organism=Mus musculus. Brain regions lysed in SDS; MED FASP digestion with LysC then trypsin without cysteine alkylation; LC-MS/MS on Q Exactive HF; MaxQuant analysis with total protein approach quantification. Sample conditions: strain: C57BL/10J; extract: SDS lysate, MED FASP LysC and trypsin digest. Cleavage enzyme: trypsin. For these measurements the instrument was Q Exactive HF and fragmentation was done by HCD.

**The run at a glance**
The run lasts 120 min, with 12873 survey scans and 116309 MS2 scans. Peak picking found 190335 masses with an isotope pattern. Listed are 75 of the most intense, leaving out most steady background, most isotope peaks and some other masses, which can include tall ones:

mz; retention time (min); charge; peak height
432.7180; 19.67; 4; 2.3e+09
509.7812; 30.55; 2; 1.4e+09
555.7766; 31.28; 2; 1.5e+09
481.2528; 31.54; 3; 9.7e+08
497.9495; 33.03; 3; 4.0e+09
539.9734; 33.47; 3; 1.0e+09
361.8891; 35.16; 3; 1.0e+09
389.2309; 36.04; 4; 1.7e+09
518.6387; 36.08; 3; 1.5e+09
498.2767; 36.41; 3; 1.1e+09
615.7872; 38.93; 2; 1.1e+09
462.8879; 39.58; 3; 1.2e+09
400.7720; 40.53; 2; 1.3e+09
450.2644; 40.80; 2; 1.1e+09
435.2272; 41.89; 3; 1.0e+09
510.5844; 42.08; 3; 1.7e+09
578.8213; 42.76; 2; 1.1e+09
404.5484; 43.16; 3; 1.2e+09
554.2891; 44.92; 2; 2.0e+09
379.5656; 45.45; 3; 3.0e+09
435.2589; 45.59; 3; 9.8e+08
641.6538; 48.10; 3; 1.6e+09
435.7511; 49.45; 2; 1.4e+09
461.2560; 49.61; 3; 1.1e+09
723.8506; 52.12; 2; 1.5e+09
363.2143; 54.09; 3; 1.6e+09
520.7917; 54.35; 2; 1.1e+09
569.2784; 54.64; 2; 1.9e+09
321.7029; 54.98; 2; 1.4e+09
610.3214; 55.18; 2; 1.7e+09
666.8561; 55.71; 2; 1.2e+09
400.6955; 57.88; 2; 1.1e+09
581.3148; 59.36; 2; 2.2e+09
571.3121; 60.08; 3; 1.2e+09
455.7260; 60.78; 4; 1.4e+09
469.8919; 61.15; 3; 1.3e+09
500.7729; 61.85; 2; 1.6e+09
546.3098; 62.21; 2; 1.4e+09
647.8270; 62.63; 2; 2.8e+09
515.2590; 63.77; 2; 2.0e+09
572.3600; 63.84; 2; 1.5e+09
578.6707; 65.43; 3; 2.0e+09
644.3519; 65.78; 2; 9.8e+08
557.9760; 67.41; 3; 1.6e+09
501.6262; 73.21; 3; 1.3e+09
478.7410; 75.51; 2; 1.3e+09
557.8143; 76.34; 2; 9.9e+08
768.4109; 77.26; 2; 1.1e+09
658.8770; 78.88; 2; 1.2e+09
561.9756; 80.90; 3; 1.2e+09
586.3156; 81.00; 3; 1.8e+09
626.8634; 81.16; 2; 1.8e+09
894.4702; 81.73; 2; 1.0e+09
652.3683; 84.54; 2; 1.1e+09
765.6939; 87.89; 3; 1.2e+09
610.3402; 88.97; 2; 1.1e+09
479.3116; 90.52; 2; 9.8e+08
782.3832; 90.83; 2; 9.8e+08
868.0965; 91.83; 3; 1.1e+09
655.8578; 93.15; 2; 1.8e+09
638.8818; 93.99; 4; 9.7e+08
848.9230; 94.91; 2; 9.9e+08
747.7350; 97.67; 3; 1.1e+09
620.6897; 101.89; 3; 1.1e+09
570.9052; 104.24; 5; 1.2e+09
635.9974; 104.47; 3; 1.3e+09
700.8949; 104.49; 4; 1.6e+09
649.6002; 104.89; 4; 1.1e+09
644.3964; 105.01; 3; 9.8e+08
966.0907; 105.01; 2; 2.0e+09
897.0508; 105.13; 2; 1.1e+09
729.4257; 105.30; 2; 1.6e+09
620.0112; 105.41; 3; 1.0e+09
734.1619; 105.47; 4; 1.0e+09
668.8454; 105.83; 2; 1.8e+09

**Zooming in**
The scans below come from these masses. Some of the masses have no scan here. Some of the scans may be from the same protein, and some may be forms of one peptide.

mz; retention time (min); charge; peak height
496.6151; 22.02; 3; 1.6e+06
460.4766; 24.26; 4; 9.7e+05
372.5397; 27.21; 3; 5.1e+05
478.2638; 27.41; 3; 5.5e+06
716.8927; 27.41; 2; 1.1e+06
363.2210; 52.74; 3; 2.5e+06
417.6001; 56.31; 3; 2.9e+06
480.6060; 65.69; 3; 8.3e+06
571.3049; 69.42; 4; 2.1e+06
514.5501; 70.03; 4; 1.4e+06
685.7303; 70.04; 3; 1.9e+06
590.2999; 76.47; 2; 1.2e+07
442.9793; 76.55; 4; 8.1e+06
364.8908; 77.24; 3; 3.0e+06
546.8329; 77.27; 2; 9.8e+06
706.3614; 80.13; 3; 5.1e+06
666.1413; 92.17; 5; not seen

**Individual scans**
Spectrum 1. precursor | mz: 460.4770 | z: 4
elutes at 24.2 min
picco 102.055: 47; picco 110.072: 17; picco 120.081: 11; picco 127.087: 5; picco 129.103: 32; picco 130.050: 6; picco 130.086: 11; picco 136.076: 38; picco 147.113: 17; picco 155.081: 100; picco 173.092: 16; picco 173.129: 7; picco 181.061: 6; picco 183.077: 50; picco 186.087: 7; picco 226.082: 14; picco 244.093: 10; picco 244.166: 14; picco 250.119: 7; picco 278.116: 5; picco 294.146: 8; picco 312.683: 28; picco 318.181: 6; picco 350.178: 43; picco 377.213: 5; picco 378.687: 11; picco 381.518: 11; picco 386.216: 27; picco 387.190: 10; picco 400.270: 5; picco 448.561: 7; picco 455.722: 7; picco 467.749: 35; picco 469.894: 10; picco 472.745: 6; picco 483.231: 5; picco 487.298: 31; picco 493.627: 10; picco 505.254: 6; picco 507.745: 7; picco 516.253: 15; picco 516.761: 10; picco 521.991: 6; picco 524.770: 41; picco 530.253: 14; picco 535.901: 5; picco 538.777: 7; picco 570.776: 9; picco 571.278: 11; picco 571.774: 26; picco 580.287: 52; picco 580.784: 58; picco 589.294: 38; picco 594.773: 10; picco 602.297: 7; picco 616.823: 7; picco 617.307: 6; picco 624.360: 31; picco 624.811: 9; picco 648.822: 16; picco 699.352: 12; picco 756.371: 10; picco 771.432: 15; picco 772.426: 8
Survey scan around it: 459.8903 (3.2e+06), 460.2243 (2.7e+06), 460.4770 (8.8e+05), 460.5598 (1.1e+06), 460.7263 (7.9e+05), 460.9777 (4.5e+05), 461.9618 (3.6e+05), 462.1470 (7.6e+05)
Interpreted peaks: 102.055 = a1 | 110.072 = H immonium | 129.103 = y1-H2O | 130.086 = y1-NH3 | 147.113 = y1 | 226.082 = b2-H2O | 244.093 = b2 | 294.146 = y2 | 387.190 = y6 2+ | 455.722 = y7 2+ | 505.254 = y8 2+ | 538.777 = y9-CH4SO 2+ | 570.776 = y9 2+ | 571.278 = y9 2+ M+1 | 616.823 = y11-CH4SO 2+ | 648.822 = y11 2+
ID: ENLGQGVMVHRHEGM(ox)K isolated at M+1 - 0.90 or ENLGQGVMVHRH(ox)EGMK isolated at M+1 - 0.05
Localization is not certain.
Source protein: Epoxide hydrolase 1 (Ephx1, Q9D379)

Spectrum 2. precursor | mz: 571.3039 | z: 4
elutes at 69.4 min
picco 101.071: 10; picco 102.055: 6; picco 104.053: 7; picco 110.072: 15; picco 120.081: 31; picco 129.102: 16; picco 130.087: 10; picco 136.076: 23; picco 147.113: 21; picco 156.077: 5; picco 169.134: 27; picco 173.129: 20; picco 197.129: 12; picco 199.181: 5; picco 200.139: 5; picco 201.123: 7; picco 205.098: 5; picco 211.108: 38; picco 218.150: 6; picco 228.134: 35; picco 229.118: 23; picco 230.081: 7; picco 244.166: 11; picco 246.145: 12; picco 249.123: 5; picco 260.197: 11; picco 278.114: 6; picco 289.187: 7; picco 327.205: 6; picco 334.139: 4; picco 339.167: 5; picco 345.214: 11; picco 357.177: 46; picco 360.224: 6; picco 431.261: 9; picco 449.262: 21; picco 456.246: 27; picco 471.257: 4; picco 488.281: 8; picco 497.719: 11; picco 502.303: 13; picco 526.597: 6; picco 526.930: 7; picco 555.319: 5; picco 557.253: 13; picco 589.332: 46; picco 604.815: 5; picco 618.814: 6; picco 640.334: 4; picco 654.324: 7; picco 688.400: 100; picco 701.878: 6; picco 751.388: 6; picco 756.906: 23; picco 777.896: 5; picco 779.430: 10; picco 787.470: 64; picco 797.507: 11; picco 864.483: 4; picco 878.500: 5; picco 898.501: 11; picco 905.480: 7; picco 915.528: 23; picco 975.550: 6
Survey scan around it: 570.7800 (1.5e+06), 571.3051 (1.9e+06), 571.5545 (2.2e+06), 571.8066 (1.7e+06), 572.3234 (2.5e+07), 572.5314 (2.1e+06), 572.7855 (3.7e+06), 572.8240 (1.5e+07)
Interpreted peaks: 101.071 = Q immonium | 102.055 = E immonium | 110.072 = H immonium | 120.081 = F immonium | 129.102 = y1-H2O | 130.087 = y1-NH3 | 136.076 = Y immonium | 147.113 = y1 | 169.134 = a2 | 197.129 = b2 | 244.166 = y4 2+ | 260.197 = y2 | 334.139 = int(FEG) | 488.281 = y8 2+ | 618.814 = b12 2+ | 654.324 = b13 2+ | 779.430 = y6 | 878.500 = y7 | 905.480 = y17 2+ | 975.550 = y8
ID: PVFEGAEGGRVHAPVEYVQIK - 0.90
Source protein: Gag protein (gag, Q7TQ39)

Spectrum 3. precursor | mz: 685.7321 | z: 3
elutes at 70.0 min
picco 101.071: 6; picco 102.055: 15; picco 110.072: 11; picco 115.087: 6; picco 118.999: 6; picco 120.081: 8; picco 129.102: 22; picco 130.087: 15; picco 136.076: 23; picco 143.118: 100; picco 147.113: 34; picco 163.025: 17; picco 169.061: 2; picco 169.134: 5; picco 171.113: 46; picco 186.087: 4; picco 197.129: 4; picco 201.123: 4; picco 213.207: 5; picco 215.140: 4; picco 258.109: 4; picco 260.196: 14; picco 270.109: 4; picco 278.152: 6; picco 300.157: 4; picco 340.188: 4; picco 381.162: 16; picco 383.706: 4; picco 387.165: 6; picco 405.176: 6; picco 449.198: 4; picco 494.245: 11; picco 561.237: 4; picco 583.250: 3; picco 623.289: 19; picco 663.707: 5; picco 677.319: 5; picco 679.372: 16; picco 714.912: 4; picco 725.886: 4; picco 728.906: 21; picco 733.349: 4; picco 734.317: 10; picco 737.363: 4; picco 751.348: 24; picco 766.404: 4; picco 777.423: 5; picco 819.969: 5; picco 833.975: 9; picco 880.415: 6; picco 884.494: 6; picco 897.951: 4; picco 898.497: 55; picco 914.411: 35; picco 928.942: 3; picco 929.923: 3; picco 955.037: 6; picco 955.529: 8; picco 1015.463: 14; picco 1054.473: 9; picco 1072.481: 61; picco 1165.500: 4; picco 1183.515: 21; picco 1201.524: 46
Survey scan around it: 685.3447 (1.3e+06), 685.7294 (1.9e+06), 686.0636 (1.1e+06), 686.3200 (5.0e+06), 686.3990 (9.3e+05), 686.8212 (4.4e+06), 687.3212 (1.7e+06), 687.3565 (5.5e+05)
Interpreted peaks: 101.071 = Q immonium | 102.055 = E immonium | 129.102 = y1-H2O | 130.087 = y1-NH3 | 136.076 = Y immonium | 147.113 = y1 | 260.196 = y2 | 340.188 = int(PIE) | 679.372 = b12 2+ | 728.906 = b13 2+ | 833.975 = b15 2+ | 898.497 = b16 2+ | 955.037 = b17 2+
ID: YRVGLNRVAAQEVPIEIK - 0.90
Source protein: Acyl-coenzyme A thioesterase 8 (Acot8, P58137)
Likely also present: GIEGTYQELCMK [z=2] - 171.113 = b2 | 278.152 = y2 | 300.157 = b3 | 381.162 = y3 | 494.245 = y4 | 623.289 = y5 | 751.348 = y6 | 914.411 = y7 | 1015.463 = y8 | 1072.481 = y9 | 1201.524 = y10

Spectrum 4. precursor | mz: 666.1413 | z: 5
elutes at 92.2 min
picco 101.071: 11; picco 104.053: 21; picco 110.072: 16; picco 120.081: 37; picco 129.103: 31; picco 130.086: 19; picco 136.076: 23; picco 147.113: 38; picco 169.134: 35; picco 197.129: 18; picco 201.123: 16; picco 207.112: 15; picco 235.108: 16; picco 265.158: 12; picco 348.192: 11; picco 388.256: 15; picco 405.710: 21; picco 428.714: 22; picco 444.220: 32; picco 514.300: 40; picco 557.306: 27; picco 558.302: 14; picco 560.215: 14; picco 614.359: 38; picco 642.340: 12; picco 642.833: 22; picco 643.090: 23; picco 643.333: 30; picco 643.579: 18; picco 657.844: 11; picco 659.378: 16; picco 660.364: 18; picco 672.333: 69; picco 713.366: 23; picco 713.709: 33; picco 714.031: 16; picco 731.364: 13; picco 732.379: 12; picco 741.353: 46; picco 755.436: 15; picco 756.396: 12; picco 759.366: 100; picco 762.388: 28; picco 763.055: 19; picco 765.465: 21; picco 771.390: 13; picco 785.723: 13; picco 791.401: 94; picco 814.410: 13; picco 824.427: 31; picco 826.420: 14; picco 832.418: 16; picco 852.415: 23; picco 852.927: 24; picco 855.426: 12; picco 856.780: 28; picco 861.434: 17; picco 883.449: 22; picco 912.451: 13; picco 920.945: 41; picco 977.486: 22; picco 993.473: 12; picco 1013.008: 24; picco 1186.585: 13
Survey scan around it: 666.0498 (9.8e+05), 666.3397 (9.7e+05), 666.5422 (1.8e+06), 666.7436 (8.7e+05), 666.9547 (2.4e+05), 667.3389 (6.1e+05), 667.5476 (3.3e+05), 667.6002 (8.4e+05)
Interpreted peaks: 101.071 = Q immonium | 104.053 = M immonium | 110.072 = H immonium | 120.081 = F immonium | 129.103 = y1-H2O | 130.086 = y1-NH3 | 147.113 = y1 | 169.134 = int(PV-CO) | 197.129 = int(PV) | 207.112 = int(SF-CO) | 235.108 = int(SF) | 348.192 = int(SFL) | 388.256 = y3 | 428.714 = b8 2+ | 444.220 = b4 | 557.306 = b5 | 614.359 = y5 | 642.833 = b12-H2O 2+ | 643.333 = b12-NH3 2+ | 672.333 = b6 | 713.366 = y18 3+ | 731.364 = y12 2+ | 741.353 = b7-H2O | 759.366 = b7 | 762.388 = y19 3+ | 791.401 = y20 3+ | 814.410 = y7-H2O | 824.427 = y21 3+ | 832.418 = y7 | 852.415 = y14 2+ | 856.780 = y22 3+ | 861.434 = b23 3+ | 920.945 = y15 2+ | 977.486 = y16 2+ | 1013.008 = y17 2+ | 1186.585 = y20 2+
ID: SREAIDSPVSFLALHNQIRNMDSMPELQK - 0.99
Source protein: Regulator of nonsense transcripts 1 (Upf1, Q9EPU0)

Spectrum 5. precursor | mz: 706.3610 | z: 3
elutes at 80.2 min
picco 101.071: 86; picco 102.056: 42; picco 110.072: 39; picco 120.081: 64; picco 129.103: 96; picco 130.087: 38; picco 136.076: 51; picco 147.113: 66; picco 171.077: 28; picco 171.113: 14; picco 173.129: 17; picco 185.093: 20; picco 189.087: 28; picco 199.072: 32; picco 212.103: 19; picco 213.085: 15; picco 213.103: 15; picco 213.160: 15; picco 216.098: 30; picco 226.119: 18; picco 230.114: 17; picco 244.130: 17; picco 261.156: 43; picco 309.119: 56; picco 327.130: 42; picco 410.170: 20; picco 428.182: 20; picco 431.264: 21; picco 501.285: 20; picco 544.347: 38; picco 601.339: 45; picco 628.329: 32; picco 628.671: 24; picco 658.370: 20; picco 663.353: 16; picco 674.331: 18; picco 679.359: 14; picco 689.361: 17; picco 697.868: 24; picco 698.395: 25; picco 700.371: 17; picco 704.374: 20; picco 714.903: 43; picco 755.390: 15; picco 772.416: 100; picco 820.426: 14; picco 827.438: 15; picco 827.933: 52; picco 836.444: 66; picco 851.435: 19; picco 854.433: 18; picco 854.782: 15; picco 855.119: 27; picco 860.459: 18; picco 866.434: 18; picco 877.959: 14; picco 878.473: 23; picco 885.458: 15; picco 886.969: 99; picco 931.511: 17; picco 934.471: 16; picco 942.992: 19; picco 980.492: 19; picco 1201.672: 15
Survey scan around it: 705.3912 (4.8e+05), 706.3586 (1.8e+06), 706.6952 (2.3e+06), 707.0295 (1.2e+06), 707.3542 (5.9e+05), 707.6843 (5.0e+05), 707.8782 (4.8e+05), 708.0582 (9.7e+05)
Interpreted peaks: 101.071 = Q immonium | 102.056 = a1 | 129.103 = y1-H2O | 130.087 = y1-NH3 | 147.113 = y1 | 171.113 = int(LG) | 189.087 = a2 | 199.072 = b2-H2O | 212.103 = int(QT-H2O) | 216.098 = int(SQ) | 230.114 = int(QT) | 244.130 = y2-NH3 | 261.156 = y2 | 327.130 = b3-H2O | 428.182 = b4-H2O | 431.264 = y4 | 501.285 = y8 2+ | 544.347 = y5 | 601.339 = y10 2+ | 714.903 = y12 2+ | 772.416 = y13 2+ | 827.438 = y7-H2O | 827.933 = y14-NH3 2+ | 836.444 = y14 2+ | 877.959 = y15-H2O 2+ | 886.969 = y15 2+ | 1201.672 = y10
ID: ESQTQDNITVRWDLGLNK - 0.99
Source protein: Regulator of nonsense transcripts 1 (Upf1, Q9EPU0)

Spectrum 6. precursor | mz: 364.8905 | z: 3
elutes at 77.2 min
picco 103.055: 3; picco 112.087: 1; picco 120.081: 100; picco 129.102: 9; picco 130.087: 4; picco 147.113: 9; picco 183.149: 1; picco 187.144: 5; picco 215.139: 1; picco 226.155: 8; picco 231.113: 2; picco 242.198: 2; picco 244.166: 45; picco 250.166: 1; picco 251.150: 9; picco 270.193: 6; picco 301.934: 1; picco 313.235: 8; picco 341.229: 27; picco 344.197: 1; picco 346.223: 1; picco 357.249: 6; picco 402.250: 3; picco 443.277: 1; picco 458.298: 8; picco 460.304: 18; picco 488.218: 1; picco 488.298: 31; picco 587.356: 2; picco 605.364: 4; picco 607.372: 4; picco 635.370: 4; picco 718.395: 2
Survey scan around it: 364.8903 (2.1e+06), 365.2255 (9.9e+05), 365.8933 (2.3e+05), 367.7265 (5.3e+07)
Interpreted peaks: 112.087 = R-NH3 immonium | 120.081 = F immonium | 129.102 = y1-H2O | 130.087 = y1-NH3 | 147.113 = y1 | 187.144 = int(TL-CO) | 215.139 = int(TL) | 226.155 = y2-H2O | 242.198 = a2 | 244.166 = y2 | 270.193 = b2 | 313.235 = a3 | 341.229 = b3 | 357.249 = y3 | 458.298 = y4 | 460.304 = a4 | 488.298 = b4 | 587.356 = y5-H2O | 605.364 = y5 | 607.372 = a5 | 635.370 = b5
ID: RIAFFTLPK - 0.99
Source protein: Regulator of nonsense transcripts 1 (Upf1, Q9EPU0)

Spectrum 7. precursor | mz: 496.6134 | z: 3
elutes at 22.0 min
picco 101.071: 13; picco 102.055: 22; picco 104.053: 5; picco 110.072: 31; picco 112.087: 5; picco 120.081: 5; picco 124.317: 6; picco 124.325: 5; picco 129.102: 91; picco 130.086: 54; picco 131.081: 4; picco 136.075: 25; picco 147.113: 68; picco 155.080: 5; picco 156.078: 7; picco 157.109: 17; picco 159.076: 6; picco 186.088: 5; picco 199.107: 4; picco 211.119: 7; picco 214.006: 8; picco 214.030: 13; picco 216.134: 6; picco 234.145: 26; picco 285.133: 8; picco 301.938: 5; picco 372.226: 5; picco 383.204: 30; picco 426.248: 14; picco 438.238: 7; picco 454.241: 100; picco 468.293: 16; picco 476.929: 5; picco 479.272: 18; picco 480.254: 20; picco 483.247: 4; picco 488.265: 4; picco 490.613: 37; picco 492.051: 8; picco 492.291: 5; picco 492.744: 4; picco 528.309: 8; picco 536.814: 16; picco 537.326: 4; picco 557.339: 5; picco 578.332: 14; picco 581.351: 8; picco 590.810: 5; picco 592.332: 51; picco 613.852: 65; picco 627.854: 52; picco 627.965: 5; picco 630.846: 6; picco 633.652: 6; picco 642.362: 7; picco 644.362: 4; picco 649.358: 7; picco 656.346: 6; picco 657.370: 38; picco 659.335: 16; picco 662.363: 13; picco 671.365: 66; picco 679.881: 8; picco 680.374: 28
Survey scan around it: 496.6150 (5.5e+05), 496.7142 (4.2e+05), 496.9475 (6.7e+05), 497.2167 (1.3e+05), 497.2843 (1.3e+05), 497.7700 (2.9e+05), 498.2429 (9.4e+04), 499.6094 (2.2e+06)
Interpreted peaks: 101.071 = Q immonium | 102.055 = E immonium | 112.087 = R-NH3 immonium | 129.102 = y1-H2O | 130.086 = y1-NH3 | 147.113 = y1 | 211.119 = b2-NH3 | 216.134 = y2-H2O | 234.145 = y2 | 490.613 = parent-H2O 3+ | 528.309 = b10 2+ | 592.332 = b11 2+ | 627.854 = b12 2+ | 630.846 = y12 2+ | 642.362 = b6 | 662.363 = b13-H2O 2+ | 671.365 = b13 2+
ID: ARLETAVRASQASK - 0.90
Source protein: HEAT repeat-containing protein 5B (Heatr5b, Q8C547)

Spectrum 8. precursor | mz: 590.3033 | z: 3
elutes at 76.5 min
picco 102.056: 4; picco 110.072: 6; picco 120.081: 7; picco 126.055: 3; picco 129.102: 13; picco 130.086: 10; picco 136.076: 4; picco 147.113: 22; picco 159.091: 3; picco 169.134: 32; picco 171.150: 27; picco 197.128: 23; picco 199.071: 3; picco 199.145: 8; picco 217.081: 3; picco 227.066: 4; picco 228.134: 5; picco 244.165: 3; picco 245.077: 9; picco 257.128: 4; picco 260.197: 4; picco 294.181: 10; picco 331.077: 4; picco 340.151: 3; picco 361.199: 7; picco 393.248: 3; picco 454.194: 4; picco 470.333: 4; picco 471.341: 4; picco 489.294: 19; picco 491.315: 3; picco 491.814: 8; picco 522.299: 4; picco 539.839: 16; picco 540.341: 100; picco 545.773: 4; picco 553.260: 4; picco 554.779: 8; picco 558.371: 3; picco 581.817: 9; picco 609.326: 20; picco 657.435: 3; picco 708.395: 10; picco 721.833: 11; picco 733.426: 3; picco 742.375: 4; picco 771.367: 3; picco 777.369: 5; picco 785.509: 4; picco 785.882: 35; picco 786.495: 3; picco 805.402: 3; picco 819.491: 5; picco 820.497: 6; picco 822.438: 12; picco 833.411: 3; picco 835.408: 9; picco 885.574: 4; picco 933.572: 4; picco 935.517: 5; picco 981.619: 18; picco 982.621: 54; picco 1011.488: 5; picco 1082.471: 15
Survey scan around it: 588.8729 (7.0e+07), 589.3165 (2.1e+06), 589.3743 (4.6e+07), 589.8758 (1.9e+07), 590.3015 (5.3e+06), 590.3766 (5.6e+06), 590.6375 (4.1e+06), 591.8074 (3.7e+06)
Interpreted peaks: 102.056 = E immonium | 120.081 = F immonium | 129.102 = y1-H2O | 130.086 = y1-NH3 | 147.113 = y1 | 159.091 = W immonium | 171.150 = a2 | 199.145 = b2 | 489.294 = y3 | 742.375 = y10 2+ | 777.369 = y11-NH3 2+ | 785.882 = y11 2+ | 835.408 = y12 2+
ID: VVSFWRNEFDWRK - 0.90
Source protein: Epoxide hydrolase 1 (Ephx1, Q9D379)
Likely also present: EDLNVSEVFK [z=2] - 245.077 = b2 | 294.181 = y2 | 393.248 = y3 | 609.326 = y5 | 708.395 = y6 | 822.438 = y7 | 935.517 = y8

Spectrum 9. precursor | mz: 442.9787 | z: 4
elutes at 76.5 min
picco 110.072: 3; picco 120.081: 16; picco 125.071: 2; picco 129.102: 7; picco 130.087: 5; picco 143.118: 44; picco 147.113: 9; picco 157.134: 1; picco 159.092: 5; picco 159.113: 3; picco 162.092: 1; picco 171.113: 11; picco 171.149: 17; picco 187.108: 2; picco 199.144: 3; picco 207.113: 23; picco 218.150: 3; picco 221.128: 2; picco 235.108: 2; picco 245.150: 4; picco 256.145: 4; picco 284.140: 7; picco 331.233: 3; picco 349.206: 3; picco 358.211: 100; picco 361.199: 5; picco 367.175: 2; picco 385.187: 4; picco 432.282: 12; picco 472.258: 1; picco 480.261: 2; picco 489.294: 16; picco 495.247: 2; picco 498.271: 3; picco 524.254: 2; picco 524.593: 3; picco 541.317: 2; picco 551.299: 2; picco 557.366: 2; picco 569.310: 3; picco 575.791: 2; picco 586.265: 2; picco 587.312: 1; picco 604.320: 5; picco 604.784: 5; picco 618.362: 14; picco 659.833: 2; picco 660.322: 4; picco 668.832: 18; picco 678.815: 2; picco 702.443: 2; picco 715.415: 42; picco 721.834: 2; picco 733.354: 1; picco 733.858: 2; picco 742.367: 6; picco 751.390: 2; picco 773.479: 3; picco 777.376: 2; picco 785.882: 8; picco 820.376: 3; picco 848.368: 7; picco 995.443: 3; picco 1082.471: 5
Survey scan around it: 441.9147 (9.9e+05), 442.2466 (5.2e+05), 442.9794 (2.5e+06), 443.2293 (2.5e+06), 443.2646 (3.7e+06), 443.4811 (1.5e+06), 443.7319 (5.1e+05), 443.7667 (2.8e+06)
The same neutral mass as scan 8, in a different charge state and at about the same time. Recurring here: that scan's b2, y1, y3, y10 2+ and y11 2+.
Interpreted peaks: 120.081 = F immonium | 129.102 = y1-H2O | 130.087 = y1-NH3 | 147.113 = y1 | 159.092 = W immonium | 171.149 = a2 | 199.144 = b2 | 245.150 = y3 2+ | 489.294 = y3 | 495.247 = y10 3+ | 524.254 = y11 3+ | 524.593 = y11 3+ M+1 | 575.791 = y8 2+ | 604.320 = y4 | 659.833 = y9-H2O 2+ | 660.322 = y9-NH3 2+ | 668.832 = y9 2+ | 733.354 = y10-H2O 2+ | 733.858 = y10-H2O 2+ M+1 | 742.367 = y10 2+ | 751.390 = y5 | 777.376 = y11-NH3 2+ | 785.882 = y11 2+
ID: VVSFWRNEFDWRK - 0.99
Source protein: Epoxide hydrolase 1 (Ephx1, Q9D379)

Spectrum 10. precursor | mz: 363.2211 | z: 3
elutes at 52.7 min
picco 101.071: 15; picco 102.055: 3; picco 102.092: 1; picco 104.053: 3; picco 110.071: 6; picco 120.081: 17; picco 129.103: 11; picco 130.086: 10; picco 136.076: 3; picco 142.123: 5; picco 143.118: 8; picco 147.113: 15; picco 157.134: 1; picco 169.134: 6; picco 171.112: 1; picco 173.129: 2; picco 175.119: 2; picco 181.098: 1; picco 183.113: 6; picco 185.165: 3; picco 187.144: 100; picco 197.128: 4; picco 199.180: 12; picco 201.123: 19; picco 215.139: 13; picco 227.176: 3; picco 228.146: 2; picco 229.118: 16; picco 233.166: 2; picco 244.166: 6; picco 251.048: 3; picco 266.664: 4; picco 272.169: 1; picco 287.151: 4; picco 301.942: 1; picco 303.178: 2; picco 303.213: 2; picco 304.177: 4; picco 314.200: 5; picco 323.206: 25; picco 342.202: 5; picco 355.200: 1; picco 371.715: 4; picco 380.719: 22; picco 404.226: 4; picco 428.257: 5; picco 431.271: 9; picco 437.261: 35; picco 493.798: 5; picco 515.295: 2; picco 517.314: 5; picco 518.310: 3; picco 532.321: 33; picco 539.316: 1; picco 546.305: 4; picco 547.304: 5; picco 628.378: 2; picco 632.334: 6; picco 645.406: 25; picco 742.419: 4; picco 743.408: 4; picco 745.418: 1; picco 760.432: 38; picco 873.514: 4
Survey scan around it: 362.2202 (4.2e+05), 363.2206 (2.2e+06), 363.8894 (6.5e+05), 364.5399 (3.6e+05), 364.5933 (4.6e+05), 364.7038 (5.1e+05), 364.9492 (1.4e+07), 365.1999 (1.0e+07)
Interpreted peaks: 101.071 = Q immonium | 129.103 = y1-H2O | 130.086 = y1-NH3 | 147.113 = y1 | 187.144 = a2 | 197.128 = b2-H2O | 199.180 = int(LL-CO) | 201.123 = int(LD-CO) | 215.139 = b2 | 227.176 = int(LL) | 229.118 = int(LD) | 266.664 = y4 2+ | 303.213 = y2 | 314.200 = y5-H2O 2+ | 323.206 = y5 2+ | 342.202 = int(LLD) | 371.715 = y6-H2O 2+ | 380.719 = y6 2+ | 428.257 = y7-H2O 2+ | 431.271 = y3 | 437.261 = y7 2+ | 493.798 = y8 2+ | 515.295 = y4-NH3 | 532.321 = y4 | 628.378 = y5-NH3 | 645.406 = y5 | 742.419 = y6-H2O | 743.408 = y6-NH3 | 760.432 = y6 | 873.514 = y7
ID: TLLDLTQRK - 0.99
Source protein: Adhesion G protein-coupled receptor B3 (Adgrb3, Q80ZF8)

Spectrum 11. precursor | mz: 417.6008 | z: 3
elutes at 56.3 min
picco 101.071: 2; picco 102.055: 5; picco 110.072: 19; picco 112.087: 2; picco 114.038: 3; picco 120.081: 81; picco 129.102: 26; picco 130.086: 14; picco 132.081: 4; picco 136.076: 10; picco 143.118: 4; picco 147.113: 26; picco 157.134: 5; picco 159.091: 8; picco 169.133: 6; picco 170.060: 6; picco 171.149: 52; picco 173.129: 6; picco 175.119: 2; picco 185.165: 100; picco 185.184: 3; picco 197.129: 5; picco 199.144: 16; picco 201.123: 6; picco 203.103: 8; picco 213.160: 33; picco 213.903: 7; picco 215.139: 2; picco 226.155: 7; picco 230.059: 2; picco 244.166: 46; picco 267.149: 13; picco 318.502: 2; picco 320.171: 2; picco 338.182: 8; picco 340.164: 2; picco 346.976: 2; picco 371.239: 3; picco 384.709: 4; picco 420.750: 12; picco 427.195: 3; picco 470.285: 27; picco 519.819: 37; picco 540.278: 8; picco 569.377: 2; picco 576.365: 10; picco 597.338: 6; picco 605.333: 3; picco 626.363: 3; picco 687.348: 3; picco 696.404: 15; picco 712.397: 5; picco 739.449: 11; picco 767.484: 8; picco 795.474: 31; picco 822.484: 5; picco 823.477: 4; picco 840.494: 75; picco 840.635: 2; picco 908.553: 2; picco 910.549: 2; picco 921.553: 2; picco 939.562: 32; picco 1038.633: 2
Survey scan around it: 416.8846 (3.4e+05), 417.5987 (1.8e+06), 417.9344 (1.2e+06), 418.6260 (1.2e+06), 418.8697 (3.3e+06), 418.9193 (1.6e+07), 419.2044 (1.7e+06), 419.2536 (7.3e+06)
Interpreted peaks: 102.055 = E immonium | 112.087 = R-NH3 immonium | 129.102 = y1-H2O | 130.086 = y1-NH3 | 147.113 = y1 | 171.149 = int(VV-CO) | 173.129 = int(VT-CO) | 185.165 = a2 | 197.129 = int(TI-H2O) | 199.144 = int(VV) | 201.123 = int(VT) | 213.160 = b2 | 215.139 = int(TI) | 226.155 = y2-H2O | 244.166 = y2 | 371.239 = int(TIR) | 420.750 = y7 2+ | 470.285 = y8 2+ | 519.819 = y9 2+ | 576.365 = y10 2+ | 626.363 = y5 | 739.449 = y6 | 822.484 = y7-H2O | 840.494 = y7 | 921.553 = y8-H2O | 939.562 = y8 | 1038.633 = y9
ID: VIVVTIRPEPK - 0.99
Source protein: Adhesion G protein-coupled receptor B3 (Adgrb3, Q80ZF8)

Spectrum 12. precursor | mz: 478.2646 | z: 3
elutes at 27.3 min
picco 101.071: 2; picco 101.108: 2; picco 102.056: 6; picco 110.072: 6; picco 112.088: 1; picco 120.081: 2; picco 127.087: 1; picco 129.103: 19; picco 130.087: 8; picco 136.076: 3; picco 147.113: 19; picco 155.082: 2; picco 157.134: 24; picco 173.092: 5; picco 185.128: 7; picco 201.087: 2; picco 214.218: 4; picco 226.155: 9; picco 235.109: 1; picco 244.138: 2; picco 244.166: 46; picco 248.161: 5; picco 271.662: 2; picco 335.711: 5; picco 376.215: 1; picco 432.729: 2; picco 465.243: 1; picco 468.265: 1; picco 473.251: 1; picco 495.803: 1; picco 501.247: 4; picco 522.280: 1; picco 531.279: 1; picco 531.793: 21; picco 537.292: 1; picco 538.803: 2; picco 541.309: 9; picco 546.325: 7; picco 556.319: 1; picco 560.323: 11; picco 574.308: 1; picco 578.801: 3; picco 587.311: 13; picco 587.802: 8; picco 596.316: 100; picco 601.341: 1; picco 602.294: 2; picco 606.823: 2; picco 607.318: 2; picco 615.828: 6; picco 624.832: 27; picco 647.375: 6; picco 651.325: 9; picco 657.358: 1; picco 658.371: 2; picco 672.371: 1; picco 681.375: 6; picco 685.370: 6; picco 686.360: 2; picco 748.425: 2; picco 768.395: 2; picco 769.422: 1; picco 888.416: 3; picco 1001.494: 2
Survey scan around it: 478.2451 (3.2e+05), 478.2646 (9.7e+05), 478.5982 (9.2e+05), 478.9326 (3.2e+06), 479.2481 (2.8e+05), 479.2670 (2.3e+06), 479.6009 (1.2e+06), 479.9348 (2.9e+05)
Interpreted peaks: 101.071 = Q immonium | 101.108 = K immonium | 102.056 = E immonium | 112.088 = R-NH3 immonium | 129.103 = y1-H2O | 130.087 = y1-NH3 | 147.113 = y1 | 157.134 = a2 | 185.128 = b2 | 244.166 = a3 | 248.161 = y2 | 546.325 = y5 | 556.319 = b6 | 615.828 = y12-H2O 2+ | 624.832 = y12 2+ | 647.375 = y6 | 672.371 = y13-H2O 2+ | 681.375 = y13 2+ | 685.370 = b7 | 748.425 = y7 | 768.395 = b8-H2O
ID: ALSRAGETTGQLTK - 0.99
Source protein: Gag protein (gag, Q7TQ39)

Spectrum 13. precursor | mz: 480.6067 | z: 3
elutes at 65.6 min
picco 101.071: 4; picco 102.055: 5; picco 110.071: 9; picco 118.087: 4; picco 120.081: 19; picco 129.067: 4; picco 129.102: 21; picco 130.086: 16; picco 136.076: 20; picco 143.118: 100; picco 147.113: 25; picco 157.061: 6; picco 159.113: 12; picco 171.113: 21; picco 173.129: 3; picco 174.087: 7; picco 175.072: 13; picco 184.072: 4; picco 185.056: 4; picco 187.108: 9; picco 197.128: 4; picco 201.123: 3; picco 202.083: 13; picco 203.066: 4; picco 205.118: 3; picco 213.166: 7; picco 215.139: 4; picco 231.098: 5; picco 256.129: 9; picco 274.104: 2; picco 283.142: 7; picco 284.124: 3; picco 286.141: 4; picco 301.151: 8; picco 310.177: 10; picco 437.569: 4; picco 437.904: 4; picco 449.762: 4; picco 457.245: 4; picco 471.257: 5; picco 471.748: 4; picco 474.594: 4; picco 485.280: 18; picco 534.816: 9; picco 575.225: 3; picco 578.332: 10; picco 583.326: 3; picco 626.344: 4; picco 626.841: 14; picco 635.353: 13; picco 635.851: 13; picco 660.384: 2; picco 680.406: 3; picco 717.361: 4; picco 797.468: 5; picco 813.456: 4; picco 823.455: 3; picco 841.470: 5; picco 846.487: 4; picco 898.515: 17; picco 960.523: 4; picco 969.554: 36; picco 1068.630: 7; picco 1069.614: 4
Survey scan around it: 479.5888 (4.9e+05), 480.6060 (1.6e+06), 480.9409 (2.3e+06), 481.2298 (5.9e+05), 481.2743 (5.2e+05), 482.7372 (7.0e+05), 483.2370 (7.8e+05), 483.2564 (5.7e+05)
Interpreted peaks: 120.081 = F immonium | 129.102 = y1-H2O | 130.086 = y1-NH3 | 136.076 = Y immonium | 143.118 = a2 | 147.113 = y1 | 159.113 = int(SV-CO) | 171.113 = b2 | 174.087 = int(NS-CO) | 184.072 = int(NS-H2O) | 187.108 = int(SV) | 202.083 = int(NS) | 283.142 = int(NSV-H2O) | 301.151 = int(NSV) | 310.177 = y2 | 449.762 = y7 2+ | 457.245 = y3 | 471.257 = b5 | 485.280 = y8 2+ | 534.816 = y9 2+ | 578.332 = y10 2+ | 626.344 = y11-H2O 2+ | 626.841 = y11-NH3 2+ | 635.353 = y11 2+ | 635.851 = y11 2+ M+1 | 797.468 = y6 | 898.515 = y7 | 969.554 = y8 | 1068.630 = y9
ID: GLNSVATARIFYK - 0.99
Source protein: Epoxide hydrolase 1 (Ephx1, Q9D379)

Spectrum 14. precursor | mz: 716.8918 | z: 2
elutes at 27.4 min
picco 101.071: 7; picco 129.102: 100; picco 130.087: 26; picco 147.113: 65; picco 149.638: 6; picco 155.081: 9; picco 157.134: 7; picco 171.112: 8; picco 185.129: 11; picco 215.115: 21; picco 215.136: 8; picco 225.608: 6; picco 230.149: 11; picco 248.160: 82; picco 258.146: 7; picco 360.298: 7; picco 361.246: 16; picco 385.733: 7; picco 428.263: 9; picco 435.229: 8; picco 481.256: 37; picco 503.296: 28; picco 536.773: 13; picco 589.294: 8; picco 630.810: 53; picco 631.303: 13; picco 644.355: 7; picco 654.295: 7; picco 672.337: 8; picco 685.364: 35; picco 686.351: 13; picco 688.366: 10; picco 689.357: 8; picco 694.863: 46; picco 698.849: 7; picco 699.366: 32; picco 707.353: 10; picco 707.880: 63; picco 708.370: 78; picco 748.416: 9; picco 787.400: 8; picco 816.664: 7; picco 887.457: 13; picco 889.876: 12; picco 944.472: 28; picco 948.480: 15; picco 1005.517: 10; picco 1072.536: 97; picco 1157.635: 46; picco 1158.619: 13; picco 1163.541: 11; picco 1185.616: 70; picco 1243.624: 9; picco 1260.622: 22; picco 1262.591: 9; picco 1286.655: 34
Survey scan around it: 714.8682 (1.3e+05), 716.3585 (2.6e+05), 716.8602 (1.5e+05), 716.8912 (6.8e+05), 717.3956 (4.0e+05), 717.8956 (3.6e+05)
The same neutral mass as scan 12, at another charge and at about the same time. The peaks in common include scan 12's b2, b7, y1, y2 and y7.
Interpreted peaks: 101.071 = Q immonium | 129.102 = y1-H2O | 130.087 = y1-NH3 | 147.113 = y1 | 157.134 = a2 | 185.129 = b2 | 230.149 = y2-H2O | 248.160 = y2 | 361.246 = y3 | 428.263 = b4 | 435.229 = b9-H2O 2+ | 536.773 = b11 2+ | 685.364 = b7 | 707.880 = parent-H2O 2+ | 708.370 = parent-NH3 2+ | 748.416 = y7 | 887.457 = b9 | 944.472 = b10 | 1005.517 = y10 | 1072.536 = b11 | 1185.616 = b12 | 1286.655 = b13
ID: ALSRAGETTGQLTK - 0.99
Source protein: Gag protein (gag, Q7TQ39)

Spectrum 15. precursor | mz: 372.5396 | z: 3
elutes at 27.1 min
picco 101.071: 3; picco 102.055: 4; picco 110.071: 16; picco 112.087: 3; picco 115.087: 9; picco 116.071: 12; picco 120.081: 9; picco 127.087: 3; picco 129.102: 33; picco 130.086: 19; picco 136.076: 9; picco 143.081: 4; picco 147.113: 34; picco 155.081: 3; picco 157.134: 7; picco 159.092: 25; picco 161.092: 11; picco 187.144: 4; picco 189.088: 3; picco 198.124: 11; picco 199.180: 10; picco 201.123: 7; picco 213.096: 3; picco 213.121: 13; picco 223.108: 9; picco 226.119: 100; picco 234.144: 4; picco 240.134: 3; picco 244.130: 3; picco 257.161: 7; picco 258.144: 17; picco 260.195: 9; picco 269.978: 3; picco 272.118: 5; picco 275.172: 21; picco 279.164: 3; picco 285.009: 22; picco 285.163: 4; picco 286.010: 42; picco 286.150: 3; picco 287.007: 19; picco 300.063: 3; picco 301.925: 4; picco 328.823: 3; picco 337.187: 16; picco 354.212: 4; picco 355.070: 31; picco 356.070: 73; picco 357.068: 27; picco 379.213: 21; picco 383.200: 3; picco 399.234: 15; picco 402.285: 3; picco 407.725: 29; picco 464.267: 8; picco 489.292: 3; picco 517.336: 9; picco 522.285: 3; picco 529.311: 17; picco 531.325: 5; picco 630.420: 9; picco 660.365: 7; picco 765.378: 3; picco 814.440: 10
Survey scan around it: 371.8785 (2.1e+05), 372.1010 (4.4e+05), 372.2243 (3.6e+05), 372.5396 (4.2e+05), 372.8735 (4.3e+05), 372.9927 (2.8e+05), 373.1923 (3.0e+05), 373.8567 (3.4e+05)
Interpreted peaks: 102.055 = E immonium | 112.087 = R-NH3 immonium | 129.102 = y1-H2O | 130.086 = y1-NH3 | 147.113 = y1 | 161.092 = a2 | 189.088 = b2 | 257.161 = y4-H2O 2+ | 379.213 = y6 2+ | 402.285 = y3 | 407.725 = y7 2+ | 464.267 = y8 2+ | 531.325 = y4 | 660.365 = y5 | 814.440 = y7
ID: STLGPEEVRK - 0.99
Source protein: HEAT repeat-containing protein 5B (Heatr5b, Q8C547)

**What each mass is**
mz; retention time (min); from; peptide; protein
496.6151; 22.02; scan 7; ARLETAVRASQASK; Heatr5b
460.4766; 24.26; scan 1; ENLGQGVMVHRHEGM(ox)K isolated at M+1 (site uncertain); Ephx1
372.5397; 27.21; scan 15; STLGPEEVRK; Heatr5b
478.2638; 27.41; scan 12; ALSRAGETTGQLTK; gag
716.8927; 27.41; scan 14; ALSRAGETTGQLTK; gag
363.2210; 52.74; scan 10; TLLDLTQRK; Adgrb3
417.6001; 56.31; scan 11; VIVVTIRPEPK; Adgrb3
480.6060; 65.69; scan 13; GLNSVATARIFYK; Ephx1
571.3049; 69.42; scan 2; PVFEGAEGGRVHAPVEYVQIK; gag
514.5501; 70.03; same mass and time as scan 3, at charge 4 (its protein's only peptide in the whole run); YRVGLNRVAAQEVPIEIK; Acot8 (rests on one peptide)
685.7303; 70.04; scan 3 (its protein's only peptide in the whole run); YRVGLNRVAAQEVPIEIK; Acot8 (rests on one peptide)
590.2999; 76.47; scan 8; VVSFWRNEFDWRK; Ephx1
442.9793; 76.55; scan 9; VVSFWRNEFDWRK; Ephx1
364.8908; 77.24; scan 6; RIAFFTLPK; Upf1
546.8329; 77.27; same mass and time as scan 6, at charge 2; RIAFFTLPK; Upf1
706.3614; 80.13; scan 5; ESQTQDNITVRWDLGLNK; Upf1
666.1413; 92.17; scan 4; SREAIDSPVSFLALHNQIRNMDSMPELQK; Upf1

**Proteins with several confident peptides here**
- Scans 1, 8, 9 and 13: 3 peptides of Epoxide hydrolase 1 (Ephx1, Q9D379). These scans cover residues 93-105, 198-210 and 376-391 of its 455 residues.
- Scans 2, 12 and 14: 2 peptides of Gag protein (gag, Q7TQ39). These scans cover residues 237-257 and 369-382 of its 586 residues.
- Scans 4, 5 and 6: 3 peptides of Regulator of nonsense transcripts 1 (Upf1, Q9EPU0). These scans cover residues 317-334, 336-344 and 554-582 of its 1124 residues.
- Scans 7 and 15: 2 peptides of HEAT repeat-containing protein 5B (Heatr5b, Q8C547). These scans cover residues 842-851 and 2032-2045 of its 2070 residues.
- Scans 10 and 11: 2 peptides of Adhesion G protein-coupled receptor B3 (Adgrb3, Q80ZF8). These scans cover residues 601-609 and 787-797 of its 1522 residues.